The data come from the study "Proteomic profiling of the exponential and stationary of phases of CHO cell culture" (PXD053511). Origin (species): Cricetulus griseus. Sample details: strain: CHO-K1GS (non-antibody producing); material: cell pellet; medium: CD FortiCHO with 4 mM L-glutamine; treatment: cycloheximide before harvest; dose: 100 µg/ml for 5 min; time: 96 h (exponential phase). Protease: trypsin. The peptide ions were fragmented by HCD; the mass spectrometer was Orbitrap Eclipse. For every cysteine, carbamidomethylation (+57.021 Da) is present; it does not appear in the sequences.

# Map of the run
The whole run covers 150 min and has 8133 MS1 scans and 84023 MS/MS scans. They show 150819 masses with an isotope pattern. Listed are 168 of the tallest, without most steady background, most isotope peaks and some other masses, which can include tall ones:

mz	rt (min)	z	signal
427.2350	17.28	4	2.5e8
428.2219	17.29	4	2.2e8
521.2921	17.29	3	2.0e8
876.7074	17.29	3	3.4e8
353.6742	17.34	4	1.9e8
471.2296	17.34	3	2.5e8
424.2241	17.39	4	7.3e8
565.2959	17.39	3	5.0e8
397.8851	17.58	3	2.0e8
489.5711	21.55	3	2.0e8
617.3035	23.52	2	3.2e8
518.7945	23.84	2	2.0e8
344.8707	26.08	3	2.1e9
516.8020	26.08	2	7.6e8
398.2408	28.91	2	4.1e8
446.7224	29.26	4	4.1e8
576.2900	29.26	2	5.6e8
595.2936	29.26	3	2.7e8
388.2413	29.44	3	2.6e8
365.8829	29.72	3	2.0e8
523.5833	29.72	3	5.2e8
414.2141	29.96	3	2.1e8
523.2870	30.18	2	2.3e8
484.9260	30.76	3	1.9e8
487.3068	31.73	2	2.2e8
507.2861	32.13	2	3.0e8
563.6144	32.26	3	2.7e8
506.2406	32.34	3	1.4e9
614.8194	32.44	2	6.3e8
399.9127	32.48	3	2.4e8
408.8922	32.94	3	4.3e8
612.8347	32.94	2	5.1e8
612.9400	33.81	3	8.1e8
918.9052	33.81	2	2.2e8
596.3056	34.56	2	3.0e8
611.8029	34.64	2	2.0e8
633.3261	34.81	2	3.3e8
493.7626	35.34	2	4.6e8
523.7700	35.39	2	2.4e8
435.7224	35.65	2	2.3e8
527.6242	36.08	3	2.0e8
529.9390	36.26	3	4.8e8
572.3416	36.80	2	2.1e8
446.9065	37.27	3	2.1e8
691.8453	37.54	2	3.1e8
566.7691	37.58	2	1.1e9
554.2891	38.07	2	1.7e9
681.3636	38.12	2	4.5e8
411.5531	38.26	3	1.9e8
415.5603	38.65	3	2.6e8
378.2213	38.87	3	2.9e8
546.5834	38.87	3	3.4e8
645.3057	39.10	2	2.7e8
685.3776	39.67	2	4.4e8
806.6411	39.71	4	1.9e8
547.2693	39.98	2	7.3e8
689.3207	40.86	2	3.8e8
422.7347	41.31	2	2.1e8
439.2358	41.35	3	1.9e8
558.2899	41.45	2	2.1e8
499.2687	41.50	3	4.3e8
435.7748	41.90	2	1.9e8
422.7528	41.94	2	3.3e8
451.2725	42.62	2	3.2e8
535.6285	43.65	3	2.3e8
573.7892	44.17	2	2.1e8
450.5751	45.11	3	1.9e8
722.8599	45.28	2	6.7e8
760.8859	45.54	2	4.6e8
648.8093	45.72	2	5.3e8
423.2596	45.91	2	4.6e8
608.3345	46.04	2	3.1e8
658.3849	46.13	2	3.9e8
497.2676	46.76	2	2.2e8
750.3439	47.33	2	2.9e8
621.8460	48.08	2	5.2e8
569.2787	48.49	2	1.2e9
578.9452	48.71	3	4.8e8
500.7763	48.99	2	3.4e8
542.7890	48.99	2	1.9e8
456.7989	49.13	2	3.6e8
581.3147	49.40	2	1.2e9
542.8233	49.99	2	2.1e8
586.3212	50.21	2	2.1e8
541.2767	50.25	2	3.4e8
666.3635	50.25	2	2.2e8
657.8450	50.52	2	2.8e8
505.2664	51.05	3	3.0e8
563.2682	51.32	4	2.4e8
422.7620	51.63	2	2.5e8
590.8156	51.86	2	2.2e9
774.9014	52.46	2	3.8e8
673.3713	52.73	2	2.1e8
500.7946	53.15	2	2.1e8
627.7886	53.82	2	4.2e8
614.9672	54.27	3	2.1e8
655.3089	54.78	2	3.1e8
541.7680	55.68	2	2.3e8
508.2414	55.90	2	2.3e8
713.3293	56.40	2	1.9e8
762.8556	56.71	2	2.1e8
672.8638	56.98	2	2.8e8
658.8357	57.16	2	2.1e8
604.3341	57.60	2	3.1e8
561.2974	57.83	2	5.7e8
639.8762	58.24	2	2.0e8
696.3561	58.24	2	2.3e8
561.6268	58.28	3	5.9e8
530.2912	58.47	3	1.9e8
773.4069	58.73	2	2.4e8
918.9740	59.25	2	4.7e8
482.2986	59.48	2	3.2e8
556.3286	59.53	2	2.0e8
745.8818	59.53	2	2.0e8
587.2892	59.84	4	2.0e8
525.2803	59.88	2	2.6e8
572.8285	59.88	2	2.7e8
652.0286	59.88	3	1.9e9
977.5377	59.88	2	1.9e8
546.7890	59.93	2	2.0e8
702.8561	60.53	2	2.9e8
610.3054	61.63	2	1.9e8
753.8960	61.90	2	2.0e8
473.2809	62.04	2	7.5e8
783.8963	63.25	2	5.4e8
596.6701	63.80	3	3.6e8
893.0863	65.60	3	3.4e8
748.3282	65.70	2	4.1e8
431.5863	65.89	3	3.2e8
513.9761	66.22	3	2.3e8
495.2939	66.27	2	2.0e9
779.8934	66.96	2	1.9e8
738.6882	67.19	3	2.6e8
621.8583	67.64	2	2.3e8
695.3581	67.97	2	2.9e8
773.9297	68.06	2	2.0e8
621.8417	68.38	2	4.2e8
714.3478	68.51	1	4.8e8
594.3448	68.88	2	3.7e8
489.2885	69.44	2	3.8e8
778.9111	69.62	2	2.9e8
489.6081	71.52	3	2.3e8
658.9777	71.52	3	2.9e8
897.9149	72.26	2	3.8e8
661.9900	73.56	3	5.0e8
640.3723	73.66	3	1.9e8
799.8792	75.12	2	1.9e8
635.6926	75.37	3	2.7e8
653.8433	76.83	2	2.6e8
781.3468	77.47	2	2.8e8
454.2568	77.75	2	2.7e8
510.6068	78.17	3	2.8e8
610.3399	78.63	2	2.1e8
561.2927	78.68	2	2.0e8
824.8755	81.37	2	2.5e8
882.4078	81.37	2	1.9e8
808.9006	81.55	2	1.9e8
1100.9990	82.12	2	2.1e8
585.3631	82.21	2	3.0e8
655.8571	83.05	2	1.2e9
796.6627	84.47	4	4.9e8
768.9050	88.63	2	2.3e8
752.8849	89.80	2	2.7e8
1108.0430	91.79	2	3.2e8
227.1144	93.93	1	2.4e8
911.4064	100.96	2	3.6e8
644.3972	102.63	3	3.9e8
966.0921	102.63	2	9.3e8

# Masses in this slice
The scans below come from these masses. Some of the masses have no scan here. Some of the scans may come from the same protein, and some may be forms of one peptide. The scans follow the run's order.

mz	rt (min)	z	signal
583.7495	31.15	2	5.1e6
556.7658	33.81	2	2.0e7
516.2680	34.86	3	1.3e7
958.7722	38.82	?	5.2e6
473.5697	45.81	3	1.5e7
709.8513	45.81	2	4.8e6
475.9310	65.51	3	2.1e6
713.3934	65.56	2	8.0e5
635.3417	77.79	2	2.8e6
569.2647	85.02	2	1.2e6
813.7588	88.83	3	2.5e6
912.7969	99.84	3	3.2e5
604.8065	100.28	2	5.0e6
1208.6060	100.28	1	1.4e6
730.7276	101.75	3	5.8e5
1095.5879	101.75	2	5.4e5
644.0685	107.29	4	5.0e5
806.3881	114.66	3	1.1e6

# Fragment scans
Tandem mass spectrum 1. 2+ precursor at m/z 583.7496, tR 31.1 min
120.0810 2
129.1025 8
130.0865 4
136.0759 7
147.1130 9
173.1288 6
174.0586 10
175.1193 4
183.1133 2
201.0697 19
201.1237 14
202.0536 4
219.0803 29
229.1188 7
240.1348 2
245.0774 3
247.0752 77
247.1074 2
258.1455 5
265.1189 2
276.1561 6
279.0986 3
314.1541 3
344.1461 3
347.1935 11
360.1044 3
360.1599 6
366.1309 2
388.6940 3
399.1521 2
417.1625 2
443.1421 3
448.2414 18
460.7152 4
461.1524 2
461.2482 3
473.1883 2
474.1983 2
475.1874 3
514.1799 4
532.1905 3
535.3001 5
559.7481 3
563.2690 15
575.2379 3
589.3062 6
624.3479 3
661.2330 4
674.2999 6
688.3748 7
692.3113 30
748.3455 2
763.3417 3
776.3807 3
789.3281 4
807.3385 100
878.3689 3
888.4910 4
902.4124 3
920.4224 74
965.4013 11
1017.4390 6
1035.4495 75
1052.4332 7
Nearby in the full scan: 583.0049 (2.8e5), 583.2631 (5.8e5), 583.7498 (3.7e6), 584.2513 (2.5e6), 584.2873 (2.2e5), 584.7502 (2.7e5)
Likeliest peptide: MDIDEDTAEK 99%
Source protein: 3-keto-steroid reductase/17-beta-hydroxysteroid dehydrogenase 7 (Hsd17b7, A0A8C2LZB1)
Assignments: 147.1130 [y1] | 276.1561 [y2] | 347.1935 [y3] | 448.2414 [y4] | 563.2690 [y5] | 692.3113 [y6] | 807.3385 [y7] | 920.4224 [y8] | 460.7152 [y8++] | 1035.4495 [y9] | 247.0752 [b2] | 360.1599 [b3] | 475.1874 [b4] | 129.1025 [y1-H2O] | 130.0865 [y1-NH3] | 258.1455 [y2-H2O] | 674.2999 [y6-H2O] | 789.3281 [y7-H2O] | 902.4124 [y8-H2O] | 1017.4390 [y9-H2O] | 219.0803 [a2] | 575.2379 [precursor-NH3++] | 201.1237 [internal DI-CO] | 229.1188 [internal DI] | 245.0774 [internal DE] | 344.1461 [internal DID] | 360.1044 [internal DED] | 417.1625 [internal EDTA] | 461.1524 [internal DEDT] | 473.1883 [internal DIDE]

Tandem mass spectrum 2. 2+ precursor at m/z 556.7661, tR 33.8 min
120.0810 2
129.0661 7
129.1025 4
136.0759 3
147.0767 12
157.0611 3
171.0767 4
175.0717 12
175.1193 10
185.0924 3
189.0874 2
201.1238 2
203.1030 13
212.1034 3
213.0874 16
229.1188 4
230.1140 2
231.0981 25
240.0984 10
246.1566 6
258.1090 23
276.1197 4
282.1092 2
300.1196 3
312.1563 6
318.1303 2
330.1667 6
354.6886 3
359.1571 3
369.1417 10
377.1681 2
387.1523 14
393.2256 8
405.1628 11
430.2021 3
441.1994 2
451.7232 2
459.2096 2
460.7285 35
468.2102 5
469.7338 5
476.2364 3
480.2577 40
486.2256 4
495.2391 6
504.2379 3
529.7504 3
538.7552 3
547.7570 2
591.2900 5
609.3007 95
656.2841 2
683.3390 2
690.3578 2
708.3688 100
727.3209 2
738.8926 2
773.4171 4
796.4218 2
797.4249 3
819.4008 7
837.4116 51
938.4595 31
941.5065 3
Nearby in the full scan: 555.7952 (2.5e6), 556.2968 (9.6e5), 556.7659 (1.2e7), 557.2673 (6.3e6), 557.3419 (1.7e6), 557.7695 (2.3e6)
Likeliest peptide: SSTEVESFAR 99%
Source protein: Glutathione peroxidase (Gpx8, A0A9J7JGT2)
Assignments: 175.1193 [y1] | 246.1566 [y2] | 393.2256 [y3] | 480.2577 [y4] | 609.3007 [y5] | 708.3688 [y6] | 354.6886 [y6++] | 837.4116 [y7] | 938.4595 [y8] | 469.7338 [y8++] | 175.0717 [b2] | 276.1197 [b3] | 405.1628 [b4] | 591.2900 [y5-H2O] | 690.3578 [y6-H2O] | 819.4008 [y7-H2O] | 460.7285 [y8-H2O++] | 157.0611 [b2-H2O] | 258.1090 [b3-H2O] | 387.1523 [b4-H2O] | 486.2256 [b5-H2O] | 147.0767 [a2] | 377.1681 [a4] | 547.7570 [precursor-H2O++] | 171.0767 [internal ST-H2O] | 189.0874 [internal ST] | 201.1238 [internal EV-CO] | 203.1030 [internal TE-CO] | 213.0874 [internal TE-H2O] | 229.1188 [internal EV] | 231.0981 [internal TE] | 300.1196 [internal STE-H2O] | 312.1563 [internal TEV-H2O] | 318.1303 [internal STE] | 330.1667 [internal TEV] | 459.2096 [internal TEVE] | 120.0810 [immonium F]

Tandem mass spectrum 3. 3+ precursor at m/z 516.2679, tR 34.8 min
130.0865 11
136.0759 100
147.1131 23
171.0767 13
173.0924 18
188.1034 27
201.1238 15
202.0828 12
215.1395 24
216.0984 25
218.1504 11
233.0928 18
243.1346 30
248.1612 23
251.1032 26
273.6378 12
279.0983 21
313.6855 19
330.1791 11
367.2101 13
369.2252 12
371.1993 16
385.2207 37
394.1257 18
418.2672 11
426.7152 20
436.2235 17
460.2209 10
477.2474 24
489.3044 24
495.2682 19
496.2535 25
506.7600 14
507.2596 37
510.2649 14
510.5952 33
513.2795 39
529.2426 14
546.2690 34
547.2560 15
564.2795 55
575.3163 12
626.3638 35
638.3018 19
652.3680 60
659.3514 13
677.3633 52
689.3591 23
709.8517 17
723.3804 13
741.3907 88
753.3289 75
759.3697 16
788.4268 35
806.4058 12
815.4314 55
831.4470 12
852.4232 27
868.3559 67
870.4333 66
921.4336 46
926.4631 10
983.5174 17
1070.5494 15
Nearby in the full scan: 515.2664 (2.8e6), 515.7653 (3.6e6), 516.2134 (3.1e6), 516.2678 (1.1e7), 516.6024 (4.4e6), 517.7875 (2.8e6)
Likeliest peptide: KSNFSLEDIQHTK 99%
Source protein: 3-keto-steroid reductase/17-beta-hydroxysteroid dehydrogenase 7 (Hsd17b7, A0A8C2LZB1)
Assignments: 147.1131 [y1] | 248.1612 [y2] | 385.2207 [y3] | 513.2795 [y4] | 626.3638 [y5] | 313.6855 [y5++] | 741.3907 [y6] | 371.1993 [y6++] | 870.4333 [y7] | 983.5174 [y8] | 1070.5494 [y9] | 709.8517 [y12++] | 330.1791 [b3] | 477.2474 [b4] | 564.2795 [b5] | 677.3633 [b6] | 806.4058 [b7] | 921.4336 [b8] | 130.0865 [y1-NH3] | 367.2101 [y3-H2O] | 495.2682 [y4-H2O] | 496.2535 [y4-NH3] | 723.3804 [y6-H2O] | 852.4232 [y7-H2O] | 426.7152 [y7-H2O++] | 460.2209 [b4-NH3] | 546.2690 [b5-H2O] | 547.2560 [b5-NH3] | 273.6378 [b5-H2O++] | 659.3514 [b6-H2O] | 510.2649 [precursor-H2O+++] | 510.5952 [precursor-NH3+++] | 201.1238 [internal SL] | 202.0828 [internal SN] | 215.1395 [internal LE-CO] | 243.1346 [internal LE]
Looks chimeric with: YDDMASAMK (2+, m/z 516.21): 279.0983 [b2] | 394.1257 [b3] | 436.2235 [y4] | 507.2596 [y5] | 638.3018 [y6] | 753.3289 [y7] | 868.3559 [y8]

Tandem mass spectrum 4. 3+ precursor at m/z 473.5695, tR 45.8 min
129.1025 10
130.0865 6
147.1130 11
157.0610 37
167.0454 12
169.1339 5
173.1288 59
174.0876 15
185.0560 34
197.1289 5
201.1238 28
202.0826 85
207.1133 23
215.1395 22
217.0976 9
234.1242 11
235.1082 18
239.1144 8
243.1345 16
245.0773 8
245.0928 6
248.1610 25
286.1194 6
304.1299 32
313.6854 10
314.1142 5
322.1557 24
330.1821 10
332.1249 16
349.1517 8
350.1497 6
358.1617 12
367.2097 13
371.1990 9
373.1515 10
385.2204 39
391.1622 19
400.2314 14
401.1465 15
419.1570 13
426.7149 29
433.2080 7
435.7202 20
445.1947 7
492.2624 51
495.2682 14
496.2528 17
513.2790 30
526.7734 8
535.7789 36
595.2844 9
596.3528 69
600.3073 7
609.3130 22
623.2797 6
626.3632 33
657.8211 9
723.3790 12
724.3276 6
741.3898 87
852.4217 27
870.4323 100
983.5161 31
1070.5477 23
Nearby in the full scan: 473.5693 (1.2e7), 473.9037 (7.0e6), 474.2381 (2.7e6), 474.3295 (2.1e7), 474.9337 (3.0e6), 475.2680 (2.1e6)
Compared with scan 3, the neutral mass is about 128.10 Da lighter. Recurring here: scan 3's y4, y5, y5++, y6, y6++, y7, y8 and y9. Moved by the same mass: that scan's b3 to 202.0826 (b2 here), b4 to 349.1517 (b3 here).
Likeliest peptide: SNFSLEDIQHTK 99%
Source protein: 3-keto-steroid reductase/17-beta-hydroxysteroid dehydrogenase 7 (Hsd17b7, A0A8C2LZB1)
Assignments: 147.1130 [y1] | 248.1610 [y2] | 385.2204 [y3] | 513.2790 [y4] | 626.3632 [y5] | 313.6854 [y5++] | 741.3898 [y6] | 371.1990 [y6++] | 870.4323 [y7] | 435.7202 [y7++] | 983.5161 [y8] | 492.2624 [y8++] | 1070.5477 [y9] | 535.7789 [y9++] | 609.3130 [y10++] | 202.0826 [b2] | 349.1517 [b3] | 129.1025 [y1-H2O] | 130.0865 [y1-NH3] | 367.2097 [y3-H2O] | 495.2682 [y4-H2O] | 496.2528 [y4-NH3] | 723.3790 [y6-H2O] | 852.4217 [y7-H2O] | 426.7149 [y7-H2O++] | 526.7734 [y9-H2O++] | 600.3073 [y10-H2O++] | 657.8211 [y11-NH3++] | 185.0560 [b2-NH3] | 332.1249 [b3-NH3] | 419.1570 [b4-NH3] | 174.0876 [a2] | 173.1288 [internal SL-CO] | 201.1238 [internal SL] | 207.1133 [internal FS-CO] | 215.1395 [internal LE-CO] | 217.0976 [internal FS-H2O] | 235.1082 [internal FS] | 239.1144 [internal HT] | 243.1345 [internal LE] | 245.0773 [internal ED] | 358.1617 [internal LED] | 445.1947 [internal SLED]

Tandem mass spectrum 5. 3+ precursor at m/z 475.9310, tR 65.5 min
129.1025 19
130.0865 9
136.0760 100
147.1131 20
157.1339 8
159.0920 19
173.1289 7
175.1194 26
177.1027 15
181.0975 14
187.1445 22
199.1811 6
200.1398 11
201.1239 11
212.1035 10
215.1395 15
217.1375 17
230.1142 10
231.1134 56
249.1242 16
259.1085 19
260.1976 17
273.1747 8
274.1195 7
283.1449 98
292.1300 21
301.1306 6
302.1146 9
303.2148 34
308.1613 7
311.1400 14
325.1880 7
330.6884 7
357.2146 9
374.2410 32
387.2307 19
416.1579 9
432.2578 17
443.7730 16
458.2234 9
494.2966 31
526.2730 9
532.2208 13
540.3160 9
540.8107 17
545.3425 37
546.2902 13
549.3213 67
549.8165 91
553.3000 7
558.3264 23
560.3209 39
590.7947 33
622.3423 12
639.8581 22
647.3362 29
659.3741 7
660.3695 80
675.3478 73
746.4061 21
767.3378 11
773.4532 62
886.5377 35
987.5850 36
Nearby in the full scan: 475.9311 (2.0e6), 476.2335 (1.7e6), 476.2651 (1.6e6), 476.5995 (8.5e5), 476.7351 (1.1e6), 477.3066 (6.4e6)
Likeliest peptide: FYQTLLDLEKR 99%
Source protein: 3-keto-steroid reductase/17-beta-hydroxysteroid dehydrogenase 7 (Hsd17b7, A0A8C2LZB1)
Assignments: 175.1194 [y1] | 303.2148 [y2] | 432.2578 [y3] | 545.3425 [y4] | 273.1747 [y4++] | 660.3695 [y5] | 330.6884 [y5++] | 773.4532 [y6] | 387.2307 [y6++] | 886.5377 [y7] | 443.7730 [y7++] | 987.5850 [y8] | 494.2966 [y8++] | 558.3264 [y9++] | 639.8581 [y10++] | 311.1400 [b2] | 549.3213 [y9-H2O++] | 549.8165 [y9-NH3++] | 283.1449 [a2] | 187.1445 [internal TL-CO] | 212.1035 [internal QT-H2O] | 215.1395 [internal TL] | 230.1142 [internal QT] | 292.1300 [internal YQ] | 136.0760 [immonium Y]

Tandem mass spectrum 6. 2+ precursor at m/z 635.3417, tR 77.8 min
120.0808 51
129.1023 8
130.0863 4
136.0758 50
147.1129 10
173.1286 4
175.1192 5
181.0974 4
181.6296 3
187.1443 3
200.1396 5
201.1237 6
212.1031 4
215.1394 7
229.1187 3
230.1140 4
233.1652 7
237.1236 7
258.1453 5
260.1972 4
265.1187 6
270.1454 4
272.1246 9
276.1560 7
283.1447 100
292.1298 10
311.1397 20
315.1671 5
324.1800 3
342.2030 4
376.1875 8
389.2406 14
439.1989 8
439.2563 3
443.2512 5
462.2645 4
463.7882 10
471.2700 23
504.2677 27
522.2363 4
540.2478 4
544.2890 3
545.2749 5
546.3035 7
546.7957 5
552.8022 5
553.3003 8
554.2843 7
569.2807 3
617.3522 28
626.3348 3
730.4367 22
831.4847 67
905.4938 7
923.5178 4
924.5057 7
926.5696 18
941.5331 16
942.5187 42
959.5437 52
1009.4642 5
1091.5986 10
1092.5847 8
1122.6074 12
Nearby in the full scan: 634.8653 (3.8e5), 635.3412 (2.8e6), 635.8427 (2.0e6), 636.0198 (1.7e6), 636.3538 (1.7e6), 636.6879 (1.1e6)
Against scan 5, the neutral mass is about 156.10 Da lighter. Shared peaks include that scan's b2. Shifted by that mass: that scan's y2 to 147.1129 (y1 here), y3 to 276.1560 (y2 here), y4 to 389.2406 (y3 here), y5 to 504.2677 (y4 here), y6 to 617.3522 (y5 here).
Likeliest peptide: FYQTLLDLEK 99%
Source protein: 3-keto-steroid reductase/17-beta-hydroxysteroid dehydrogenase 7 (Hsd17b7, A0A8C2LZB1)
Assignments: 147.1129 [y1] | 276.1560 [y2] | 389.2406 [y3] | 504.2677 [y4] | 617.3522 [y5] | 730.4367 [y6] | 831.4847 [y7] | 959.5437 [y8] | 1122.6074 [y9] | 311.1397 [b2] | 439.1989 [b3] | 540.2478 [b4] | 129.1023 [y1-H2O] | 130.0863 [y1-NH3] | 258.1453 [y2-H2O] | 941.5331 [y8-H2O] | 942.5187 [y8-NH3] | 471.2700 [y8-H2O++] | 552.8022 [y9-H2O++] | 522.2363 [b4-H2O] | 283.1447 [a2] | 626.3348 [precursor-H2O++] | 187.1443 [internal TL-CO] | 201.1237 [internal LD-CO] | 212.1031 [internal QT-H2O] | 215.1394 [internal TL] | 229.1187 [internal LD] | 230.1140 [internal QT] | 292.1298 [internal YQ] | 342.2030 [internal LLD] | 443.2512 [internal TLLD] | 120.0808 [immonium F] | 136.0758 [immonium Y]

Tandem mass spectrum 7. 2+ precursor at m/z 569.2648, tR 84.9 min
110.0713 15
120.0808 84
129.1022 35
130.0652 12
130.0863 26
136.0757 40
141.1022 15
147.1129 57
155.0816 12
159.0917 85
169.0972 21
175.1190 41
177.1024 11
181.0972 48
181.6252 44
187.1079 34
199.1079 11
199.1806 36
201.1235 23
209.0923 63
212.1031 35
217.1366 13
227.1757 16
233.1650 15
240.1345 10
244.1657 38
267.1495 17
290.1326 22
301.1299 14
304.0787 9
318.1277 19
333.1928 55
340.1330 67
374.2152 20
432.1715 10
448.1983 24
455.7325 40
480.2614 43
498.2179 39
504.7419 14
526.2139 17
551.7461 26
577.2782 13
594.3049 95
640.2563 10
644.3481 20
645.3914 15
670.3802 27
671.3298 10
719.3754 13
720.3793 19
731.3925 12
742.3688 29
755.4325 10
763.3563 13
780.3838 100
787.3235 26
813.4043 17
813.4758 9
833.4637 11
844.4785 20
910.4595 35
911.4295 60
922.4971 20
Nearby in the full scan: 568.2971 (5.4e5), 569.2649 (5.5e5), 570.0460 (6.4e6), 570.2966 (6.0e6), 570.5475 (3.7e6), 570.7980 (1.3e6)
Likeliest peptide: EPMWNFWK 99%
Source protein: Glutathione peroxidase (Gpx8, A0A9J7JGT2)
Assignments: 147.1129 [y1] | 333.1928 [y2] | 480.2614 [y3] | 594.3049 [y4] | 780.3838 [y5] | 911.4295 [y6] | 504.7419 [y7++] | 129.1022 [y1-H2O] | 130.0863 [y1-NH3] | 577.2782 [y4-NH3] | 763.3563 [y5-NH3] | 209.0923 [b2-H2O] | 340.1330 [b3-H2O] | 526.2139 [b4-H2O] | 640.2563 [b5-H2O] | 787.3235 [b6-H2O] | 199.1079 [a2] | 290.1326 [internal MW-CO] | 301.1299 [internal WN] | 318.1277 [internal MW] | 432.1715 [internal MWN] | 448.1983 [internal WNF] | 120.0808 [immonium F] | 159.0917 [immonium W]

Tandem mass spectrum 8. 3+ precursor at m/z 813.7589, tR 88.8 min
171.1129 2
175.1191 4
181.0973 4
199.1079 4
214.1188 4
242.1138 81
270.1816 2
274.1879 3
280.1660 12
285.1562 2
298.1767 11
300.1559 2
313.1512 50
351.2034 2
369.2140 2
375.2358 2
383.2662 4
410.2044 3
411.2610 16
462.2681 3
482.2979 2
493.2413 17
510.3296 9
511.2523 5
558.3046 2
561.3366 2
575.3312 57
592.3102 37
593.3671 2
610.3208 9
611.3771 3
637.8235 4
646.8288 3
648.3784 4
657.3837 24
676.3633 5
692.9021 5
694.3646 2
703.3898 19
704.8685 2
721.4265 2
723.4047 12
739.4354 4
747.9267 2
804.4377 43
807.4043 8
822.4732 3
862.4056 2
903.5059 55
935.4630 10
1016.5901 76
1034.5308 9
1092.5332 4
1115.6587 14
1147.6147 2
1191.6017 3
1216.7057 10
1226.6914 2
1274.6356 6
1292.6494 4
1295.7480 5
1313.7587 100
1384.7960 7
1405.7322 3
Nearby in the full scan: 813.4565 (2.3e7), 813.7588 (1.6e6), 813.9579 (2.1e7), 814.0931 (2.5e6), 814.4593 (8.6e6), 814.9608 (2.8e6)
Likeliest peptide: DALLASHPSAEVTIVQMDVSSLR 90%
Source protein: 3-keto-steroid reductase/17-beta-hydroxysteroid dehydrogenase 7 (Hsd17b7, A0A8C2LZB1)
Assignments: 175.1191 [y1] | 375.2358 [y3] | 462.2681 [y4] | 561.3366 [y5] | 676.3633 [y6] | 807.4043 [y7] | 935.4630 [y8] | 1034.5308 [y9] | 1147.6147 [y10] | 300.1559 [b3] | 1092.5332 [b11] | 1191.6017 [b12] | 1292.6494 [b13] | 646.8288 [b13++] | 1405.7322 [b14] | 1274.6356 [b13-H2O] | 637.8235 [b13-H2O++] | 694.3646 [b14-H2O++]

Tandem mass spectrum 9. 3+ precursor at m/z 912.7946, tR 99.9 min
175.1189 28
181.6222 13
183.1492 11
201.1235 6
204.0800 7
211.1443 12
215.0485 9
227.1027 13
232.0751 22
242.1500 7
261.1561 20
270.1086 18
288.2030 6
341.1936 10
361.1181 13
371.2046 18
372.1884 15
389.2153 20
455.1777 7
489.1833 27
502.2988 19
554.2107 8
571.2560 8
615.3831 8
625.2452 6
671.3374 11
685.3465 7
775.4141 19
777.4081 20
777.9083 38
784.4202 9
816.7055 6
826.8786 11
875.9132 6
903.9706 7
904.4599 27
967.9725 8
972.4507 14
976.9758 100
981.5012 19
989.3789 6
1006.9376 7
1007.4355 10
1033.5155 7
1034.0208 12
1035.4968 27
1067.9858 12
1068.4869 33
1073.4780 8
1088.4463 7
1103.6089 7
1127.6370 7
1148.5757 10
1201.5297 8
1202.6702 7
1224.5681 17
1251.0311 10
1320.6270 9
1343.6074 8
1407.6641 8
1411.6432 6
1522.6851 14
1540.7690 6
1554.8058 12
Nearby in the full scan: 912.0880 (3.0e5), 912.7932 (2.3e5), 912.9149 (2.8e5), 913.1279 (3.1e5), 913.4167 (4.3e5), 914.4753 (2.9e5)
Likeliest peptide: GGASAVDLLPPMSPLSFDPVSEEVHGK 60%; else other 40%
Source protein: HAUS augmin-like complex subunit 6 isoform X2 (Haus6, A0A9J7JEU7), if the peptide is right
Assignments: 341.1936 [y3] | 981.5012 [y9] | 1540.7690 [y14] | 976.9758 [y18++] | 1033.5155 [y19++] | 671.3374 [b8] | 784.4202 [b9] | 967.9725 [y18-H2O++] | 1034.0208 [y19++ isotope]
Looks chimeric with: ACEPIIQNFCHDVADNQIDSGDLMECLIQNK (4+, m/z 912.66): 232.0751 [b2] | 261.1561 [y2] | 361.1181 [b3] | 389.2153 [y3] | 502.2988 [y4] | 571.2560 [b5] | 615.3831 [y5] | 775.4141 [y6] | 904.4599 [y7] | 1035.4968 [y8] | 1148.5757 [y9] | 1320.6270 [y11] | 1407.6641 [y12] | 1522.6851 [y13]

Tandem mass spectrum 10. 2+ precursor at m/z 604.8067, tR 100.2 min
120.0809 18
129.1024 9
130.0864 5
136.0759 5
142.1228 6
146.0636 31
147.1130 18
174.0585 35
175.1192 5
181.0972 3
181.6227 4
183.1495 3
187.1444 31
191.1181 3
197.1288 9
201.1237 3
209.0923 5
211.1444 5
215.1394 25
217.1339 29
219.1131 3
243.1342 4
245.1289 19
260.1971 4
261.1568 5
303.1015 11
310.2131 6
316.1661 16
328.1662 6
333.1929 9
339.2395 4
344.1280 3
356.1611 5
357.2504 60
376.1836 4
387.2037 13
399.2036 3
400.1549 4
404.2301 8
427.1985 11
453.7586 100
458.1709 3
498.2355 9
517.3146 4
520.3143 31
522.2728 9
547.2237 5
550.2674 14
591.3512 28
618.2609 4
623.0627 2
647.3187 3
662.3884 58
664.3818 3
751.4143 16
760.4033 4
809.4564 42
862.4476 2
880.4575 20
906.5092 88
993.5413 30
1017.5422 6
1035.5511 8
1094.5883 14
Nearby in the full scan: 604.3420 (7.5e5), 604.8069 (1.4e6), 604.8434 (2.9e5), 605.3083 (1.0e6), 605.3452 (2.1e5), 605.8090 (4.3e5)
Likeliest peptide: [+42.0106]-MEPFAAYPLK 99%
Source protein: Glutathione peroxidase (Gpx8, A0A9J7JGT2)
Assignments: 147.1130 [y1] | 260.1971 [y2] | 357.2504 [y3] | 520.3143 [y4] | 591.3512 [y5] | 662.3884 [y6] | 809.4564 [y7] | 906.5092 [y8] | 453.7586 [y8++] | 1035.5511 [y9] | 174.0585 [b1] | 303.1015 [b2] | 400.1549 [b3] | 547.2237 [b4] | 618.2609 [b5] | 129.1024 [y1-H2O] | 130.0864 [y1-NH3] | 339.2395 [y3-H2O] | 1017.5422 [y9-H2O] | 146.0636 [a1] | 183.1495 [internal PL-CO] | 191.1181 [internal FA-CO] | 211.1444 [internal PL] | 217.1339 [internal PF-CO] | 219.1131 [internal FA] | 245.1289 [internal PF] | 316.1661 [internal PFA] | 387.2037 [internal PFAA] | 550.2674 [internal PFAAY] | 647.3187 [internal PFAAYP] | 120.0809 [immonium F] | 136.0759 [immonium Y]
Looks chimeric with: ITLESFLAWK (2+, m/z 604.34): 215.1394 [b2] | 333.1929 [y2] | 404.2301 [y3] | 517.3146 [y4] | 664.3818 [y5] | 751.4143 [y6] | 880.4575 [y7] | 993.5413 [y8] | 1094.5883 [y9]

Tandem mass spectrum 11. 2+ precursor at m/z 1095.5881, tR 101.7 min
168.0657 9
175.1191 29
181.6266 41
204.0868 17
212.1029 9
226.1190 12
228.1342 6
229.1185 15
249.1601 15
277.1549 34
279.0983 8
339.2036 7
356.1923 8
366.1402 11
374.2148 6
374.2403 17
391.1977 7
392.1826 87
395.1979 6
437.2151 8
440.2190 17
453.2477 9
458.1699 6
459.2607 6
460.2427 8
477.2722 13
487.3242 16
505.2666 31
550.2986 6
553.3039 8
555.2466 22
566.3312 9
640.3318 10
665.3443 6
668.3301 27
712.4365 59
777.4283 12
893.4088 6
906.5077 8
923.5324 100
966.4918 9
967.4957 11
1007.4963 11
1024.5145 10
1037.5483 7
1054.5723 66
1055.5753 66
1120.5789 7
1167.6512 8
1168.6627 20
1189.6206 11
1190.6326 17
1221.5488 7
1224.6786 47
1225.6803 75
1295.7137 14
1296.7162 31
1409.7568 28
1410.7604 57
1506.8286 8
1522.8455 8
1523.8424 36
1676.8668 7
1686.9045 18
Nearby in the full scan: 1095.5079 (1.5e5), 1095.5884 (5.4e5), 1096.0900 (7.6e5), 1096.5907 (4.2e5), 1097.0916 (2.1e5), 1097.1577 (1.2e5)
Likeliest peptide: LDYLYLNAGIMPNPQLNIK 99%
Source protein: 3-keto-steroid reductase/17-beta-hydroxysteroid dehydrogenase 7 (Hsd17b7, A0A8C2LZB1)
Assignments: 374.2403 [y3] | 487.3242 [y4] | 712.4365 [y6] | 923.5324 [y8] | 1054.5723 [y9] | 1167.6512 [y10] | 1224.6786 [y11] | 1295.7137 [y12] | 1409.7568 [y13] | 1522.8455 [y14] | 229.1185 [b2] | 392.1826 [b3] | 505.2666 [b4] | 668.3301 [b5] | 966.4918 [b8] | 906.5077 [y8-NH3] | 1037.5483 [y9-NH3] | 477.2722 [a4] | 640.3318 [a5] | 212.1029 [internal PN] | 226.1190 [internal PQ] | 228.1342 [internal LN] | 249.1601 [internal YL-CO] | 277.1549 [internal YL] | 279.0983 [internal DY] | 339.2036 [internal PQL] | 356.1923 [internal QLN] | 391.1977 [internal YLN] | 437.2151 [internal PNPQ] | 440.2190 [internal YLY] | 453.2477 [internal NPQL] | 550.2986 [internal PNPQL] | 553.3039 [internal YLYL] | 555.2466 [internal DYLY] | 566.3312 [internal PQLNI] | 1055.5753 [y9 isotope]

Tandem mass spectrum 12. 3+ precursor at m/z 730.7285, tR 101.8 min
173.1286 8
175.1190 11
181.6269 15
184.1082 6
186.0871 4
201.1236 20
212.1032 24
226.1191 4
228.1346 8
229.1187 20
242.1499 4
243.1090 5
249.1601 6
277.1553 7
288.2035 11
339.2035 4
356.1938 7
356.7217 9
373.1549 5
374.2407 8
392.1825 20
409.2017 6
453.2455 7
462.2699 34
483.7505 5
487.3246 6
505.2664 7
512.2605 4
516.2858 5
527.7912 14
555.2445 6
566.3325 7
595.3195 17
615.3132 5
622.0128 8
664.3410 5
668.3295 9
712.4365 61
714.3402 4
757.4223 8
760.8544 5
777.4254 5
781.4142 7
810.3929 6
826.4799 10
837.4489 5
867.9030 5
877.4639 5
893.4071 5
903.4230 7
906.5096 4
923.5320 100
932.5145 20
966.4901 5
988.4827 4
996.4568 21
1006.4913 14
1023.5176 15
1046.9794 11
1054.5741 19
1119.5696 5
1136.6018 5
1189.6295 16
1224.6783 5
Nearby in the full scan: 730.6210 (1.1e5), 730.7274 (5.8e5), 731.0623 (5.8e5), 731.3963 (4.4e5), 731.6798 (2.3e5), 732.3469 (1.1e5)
The same neutral mass as scan 11, at another charge and at about the same time. Recurring here: scan 11's b5, b8, y3, y4, y6, y8, y9 and y11.
Likeliest peptide: LDYLYLNAGIMPNPQLNIK 99%
Source protein: 3-keto-steroid reductase/17-beta-hydroxysteroid dehydrogenase 7 (Hsd17b7, A0A8C2LZB1)
Assignments: 374.2407 [y3] | 487.3246 [y4] | 712.4365 [y6] | 356.7217 [y6++] | 826.4799 [y7] | 923.5320 [y8] | 462.2699 [y8++] | 1054.5741 [y9] | 527.7912 [y9++] | 1224.6783 [y11] | 229.1187 [b2] | 392.1825 [b3] | 505.2664 [b4] | 668.3295 [b5] | 781.4142 [b6] | 966.4901 [b8] | 1023.5176 [b9] | 1136.6018 [b10] | 906.5096 [y8-NH3] | 1006.4913 [b9-NH3] | 1119.5696 [b10-NH3] | 201.1236 [a2] | 184.1082 [internal PN-CO] | 186.0871 [internal NA] | 212.1032 [internal PN] | 226.1191 [internal PQ] | 228.1346 [internal LN] | 242.1499 [internal QL] | 243.1090 [internal NAG] | 249.1601 [internal YL-CO] | 277.1553 [internal YL] | 339.2035 [internal PQL] | 356.1938 [internal QLN] | 453.2455 [internal NPQL] | 555.2445 [internal DYLY] | 566.3325 [internal PQLNI] | 664.3410 [internal PNPQLN]

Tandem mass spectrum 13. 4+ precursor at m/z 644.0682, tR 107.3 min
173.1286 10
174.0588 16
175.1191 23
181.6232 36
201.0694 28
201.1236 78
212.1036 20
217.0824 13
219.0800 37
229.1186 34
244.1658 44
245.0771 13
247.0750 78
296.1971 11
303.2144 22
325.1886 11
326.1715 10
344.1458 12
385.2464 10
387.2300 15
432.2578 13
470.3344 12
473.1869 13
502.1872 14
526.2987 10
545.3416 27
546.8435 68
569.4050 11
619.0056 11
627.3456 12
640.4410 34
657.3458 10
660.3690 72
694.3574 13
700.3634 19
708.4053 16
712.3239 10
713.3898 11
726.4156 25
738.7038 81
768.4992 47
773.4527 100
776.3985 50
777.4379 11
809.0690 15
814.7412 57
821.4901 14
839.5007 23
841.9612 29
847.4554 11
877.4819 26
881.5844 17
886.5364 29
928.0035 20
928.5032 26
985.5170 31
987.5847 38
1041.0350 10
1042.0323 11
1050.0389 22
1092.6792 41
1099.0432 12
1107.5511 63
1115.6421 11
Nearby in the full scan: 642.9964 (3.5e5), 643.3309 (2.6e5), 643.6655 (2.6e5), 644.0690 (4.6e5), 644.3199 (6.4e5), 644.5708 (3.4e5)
Relative to scan 5, the neutral mass is about 1147.47 Da heavier. The peaks in common include that scan's y2, y3, y4, y5, y6, y6++, y7 and y8.
Likeliest peptide: MDIDEDTAEKFYQTLLDLEKR 99%
Source protein: 3-keto-steroid reductase/17-beta-hydroxysteroid dehydrogenase 7 (Hsd17b7, A0A8C2LZB1)
Assignments: 175.1191 [y1] | 303.2144 [y2] | 432.2578 [y3] | 545.3416 [y4] | 660.3690 [y5] | 773.4527 [y6] | 387.2300 [y6++] | 886.5364 [y7] | 987.5847 [y8] | 1115.6421 [y9] | 713.3898 [y11++] | 777.4379 [y12++] | 841.9612 [y13++] | 877.4819 [y14++] | 928.0035 [y15++] | 619.0056 [y15+++] | 985.5170 [y16++] | 657.3458 [y16+++] | 1050.0389 [y17++] | 700.3634 [y17+++] | 1107.5511 [y18++] | 738.7038 [y18+++] | 776.3985 [y19+++] | 814.7412 [y20+++] | 247.0750 [b2] | 1041.0350 [y17-H2O++] | 1099.0432 [y18-NH3++] | 219.0800 [a2] | 217.0824 [internal DT] | 229.1186 [internal DI] | 245.0771 [internal DE] | 344.1458 [internal DID] | 473.1869 [internal DIDE] | 928.5032 [y15++ isotope]
Looks chimeric with: VTIAQGGVLPNIQAVLLPK (3+, m/z 644.40): 201.1236 [b2] | 244.1658 [y2] | 385.2464 [b4] | 470.3344 [y4] | 569.4050 [y5] | 627.3456 [b7] | 640.4410 [y6] | 726.4156 [b8] | 768.4992 [y7] | 839.5007 [b9] | 881.5844 [y8] | 1092.6792 [y10]

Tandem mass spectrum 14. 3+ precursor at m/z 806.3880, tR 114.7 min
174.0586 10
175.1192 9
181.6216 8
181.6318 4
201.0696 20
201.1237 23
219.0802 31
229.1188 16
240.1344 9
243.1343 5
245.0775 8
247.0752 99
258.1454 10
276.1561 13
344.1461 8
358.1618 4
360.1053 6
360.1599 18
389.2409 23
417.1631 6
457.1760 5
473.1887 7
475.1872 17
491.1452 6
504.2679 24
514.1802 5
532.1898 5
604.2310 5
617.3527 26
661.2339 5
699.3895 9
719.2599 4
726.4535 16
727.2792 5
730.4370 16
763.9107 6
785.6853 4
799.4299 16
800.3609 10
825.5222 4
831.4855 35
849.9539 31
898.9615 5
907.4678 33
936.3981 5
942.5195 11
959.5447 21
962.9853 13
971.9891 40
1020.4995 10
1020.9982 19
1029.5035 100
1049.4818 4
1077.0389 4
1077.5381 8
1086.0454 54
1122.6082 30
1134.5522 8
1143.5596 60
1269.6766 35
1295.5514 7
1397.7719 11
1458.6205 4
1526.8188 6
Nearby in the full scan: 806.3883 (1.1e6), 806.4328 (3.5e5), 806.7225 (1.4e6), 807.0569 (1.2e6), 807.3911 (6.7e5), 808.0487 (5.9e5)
Against scan 13, the neutral mass is about 156.10 Da lighter. The peaks in common include scan 13's b2. Moved by the same mass: that scan's y3 to 276.1561 (y2 here), y4 to 389.2409 (y3 here), y5 to 504.2679 (y4 here), y6 to 617.3527 (y5 here), y7 to 730.4370 (y6 here).
Likeliest peptide: MDIDEDTAEKFYQTLLDLEK 99%
Source protein: 3-keto-steroid reductase/17-beta-hydroxysteroid dehydrogenase 7 (Hsd17b7, A0A8C2LZB1)
Assignments: 276.1561 [y2] | 389.2409 [y3] | 504.2679 [y4] | 617.3527 [y5] | 730.4370 [y6] | 831.4855 [y7] | 959.5447 [y8] | 1122.6082 [y9] | 1269.6766 [y10] | 1397.7719 [y11] | 699.3895 [y11++] | 1526.8188 [y12] | 763.9107 [y12++] | 799.4299 [y13++] | 849.9539 [y14++] | 907.4678 [y15++] | 971.9891 [y16++] | 1029.5035 [y17++] | 1086.0454 [y18++] | 1143.5596 [y19++] | 247.0752 [b2] | 360.1599 [b3] | 475.1872 [b4] | 604.2310 [b5] | 719.2599 [b6] | 1295.5514 [b11] | 1458.6205 [b12] | 258.1454 [y2-H2O] | 942.5195 [y8-NH3] | 898.9615 [y15-NH3++] | 962.9853 [y16-H2O++] | 1020.4995 [y17-H2O++] | 1020.9982 [y17-NH3++] | 1077.0389 [y18-H2O++] | 1077.5381 [y18-NH3++] | 1134.5522 [y19-H2O++] | 457.1760 [b4-H2O] | 219.0802 [a2] | 201.1237 [internal DI-CO] | 229.1188 [internal DI] | 243.1343 [internal LE] | 245.0775 [internal DE] | 344.1461 [internal DID] | 358.1618 [internal IDE] | 360.1053 [internal DED] | 417.1631 [internal EDTA] | 473.1887 [internal DIDE]

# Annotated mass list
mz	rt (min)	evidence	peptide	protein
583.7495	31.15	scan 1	MDIDEDTAEK	Hsd17b7
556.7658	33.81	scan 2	SSTEVESFAR	Gpx8
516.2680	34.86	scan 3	KSNFSLEDIQHTK	Hsd17b7
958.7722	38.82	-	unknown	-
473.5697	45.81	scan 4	SNFSLEDIQHTK	Hsd17b7
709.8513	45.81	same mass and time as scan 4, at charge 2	SNFSLEDIQHTK	Hsd17b7
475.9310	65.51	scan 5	FYQTLLDLEKR	Hsd17b7
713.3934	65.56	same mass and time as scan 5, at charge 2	FYQTLLDLEKR	Hsd17b7
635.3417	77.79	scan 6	FYQTLLDLEK	Hsd17b7
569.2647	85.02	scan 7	EPMWNFWK	Gpx8
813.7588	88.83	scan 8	DALLASHPSAEVTIVQMDVSSLR	Hsd17b7
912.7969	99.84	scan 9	GGASAVDLLPPMSPLSFDPVSEEVHGK (uncertain)	Haus6, if the peptide is right
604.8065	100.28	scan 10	[+42.0106]-MEPFAAYPLK	Gpx8
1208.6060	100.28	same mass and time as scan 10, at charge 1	[+42.0106]-MEPFAAYPLK	Gpx8
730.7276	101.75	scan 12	LDYLYLNAGIMPNPQLNIK	Hsd17b7
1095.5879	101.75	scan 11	LDYLYLNAGIMPNPQLNIK	Hsd17b7
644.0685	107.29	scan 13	MDIDEDTAEKFYQTLLDLEKR	Hsd17b7
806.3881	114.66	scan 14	MDIDEDTAEKFYQTLLDLEK	Hsd17b7

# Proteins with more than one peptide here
- Scans 1, 3, 4, 5, 6, 8, 11, 12, 13 and 14: 9 peptides of 3-keto-steroid reductase/17-beta-hydroxysteroid dehydrogenase 7 (Hsd17b7, A0A8C2LZB1). These scans cover residues 46-68, 84-102, 176-188 and 302-322 of its 334 residues.
- Scans 2, 7 and 10: 3 peptides of Glutathione peroxidase (Gpx8, A0A9J7JGT2). These scans cover residues 1-10, 119-128 and 162-169 of its 210 residues.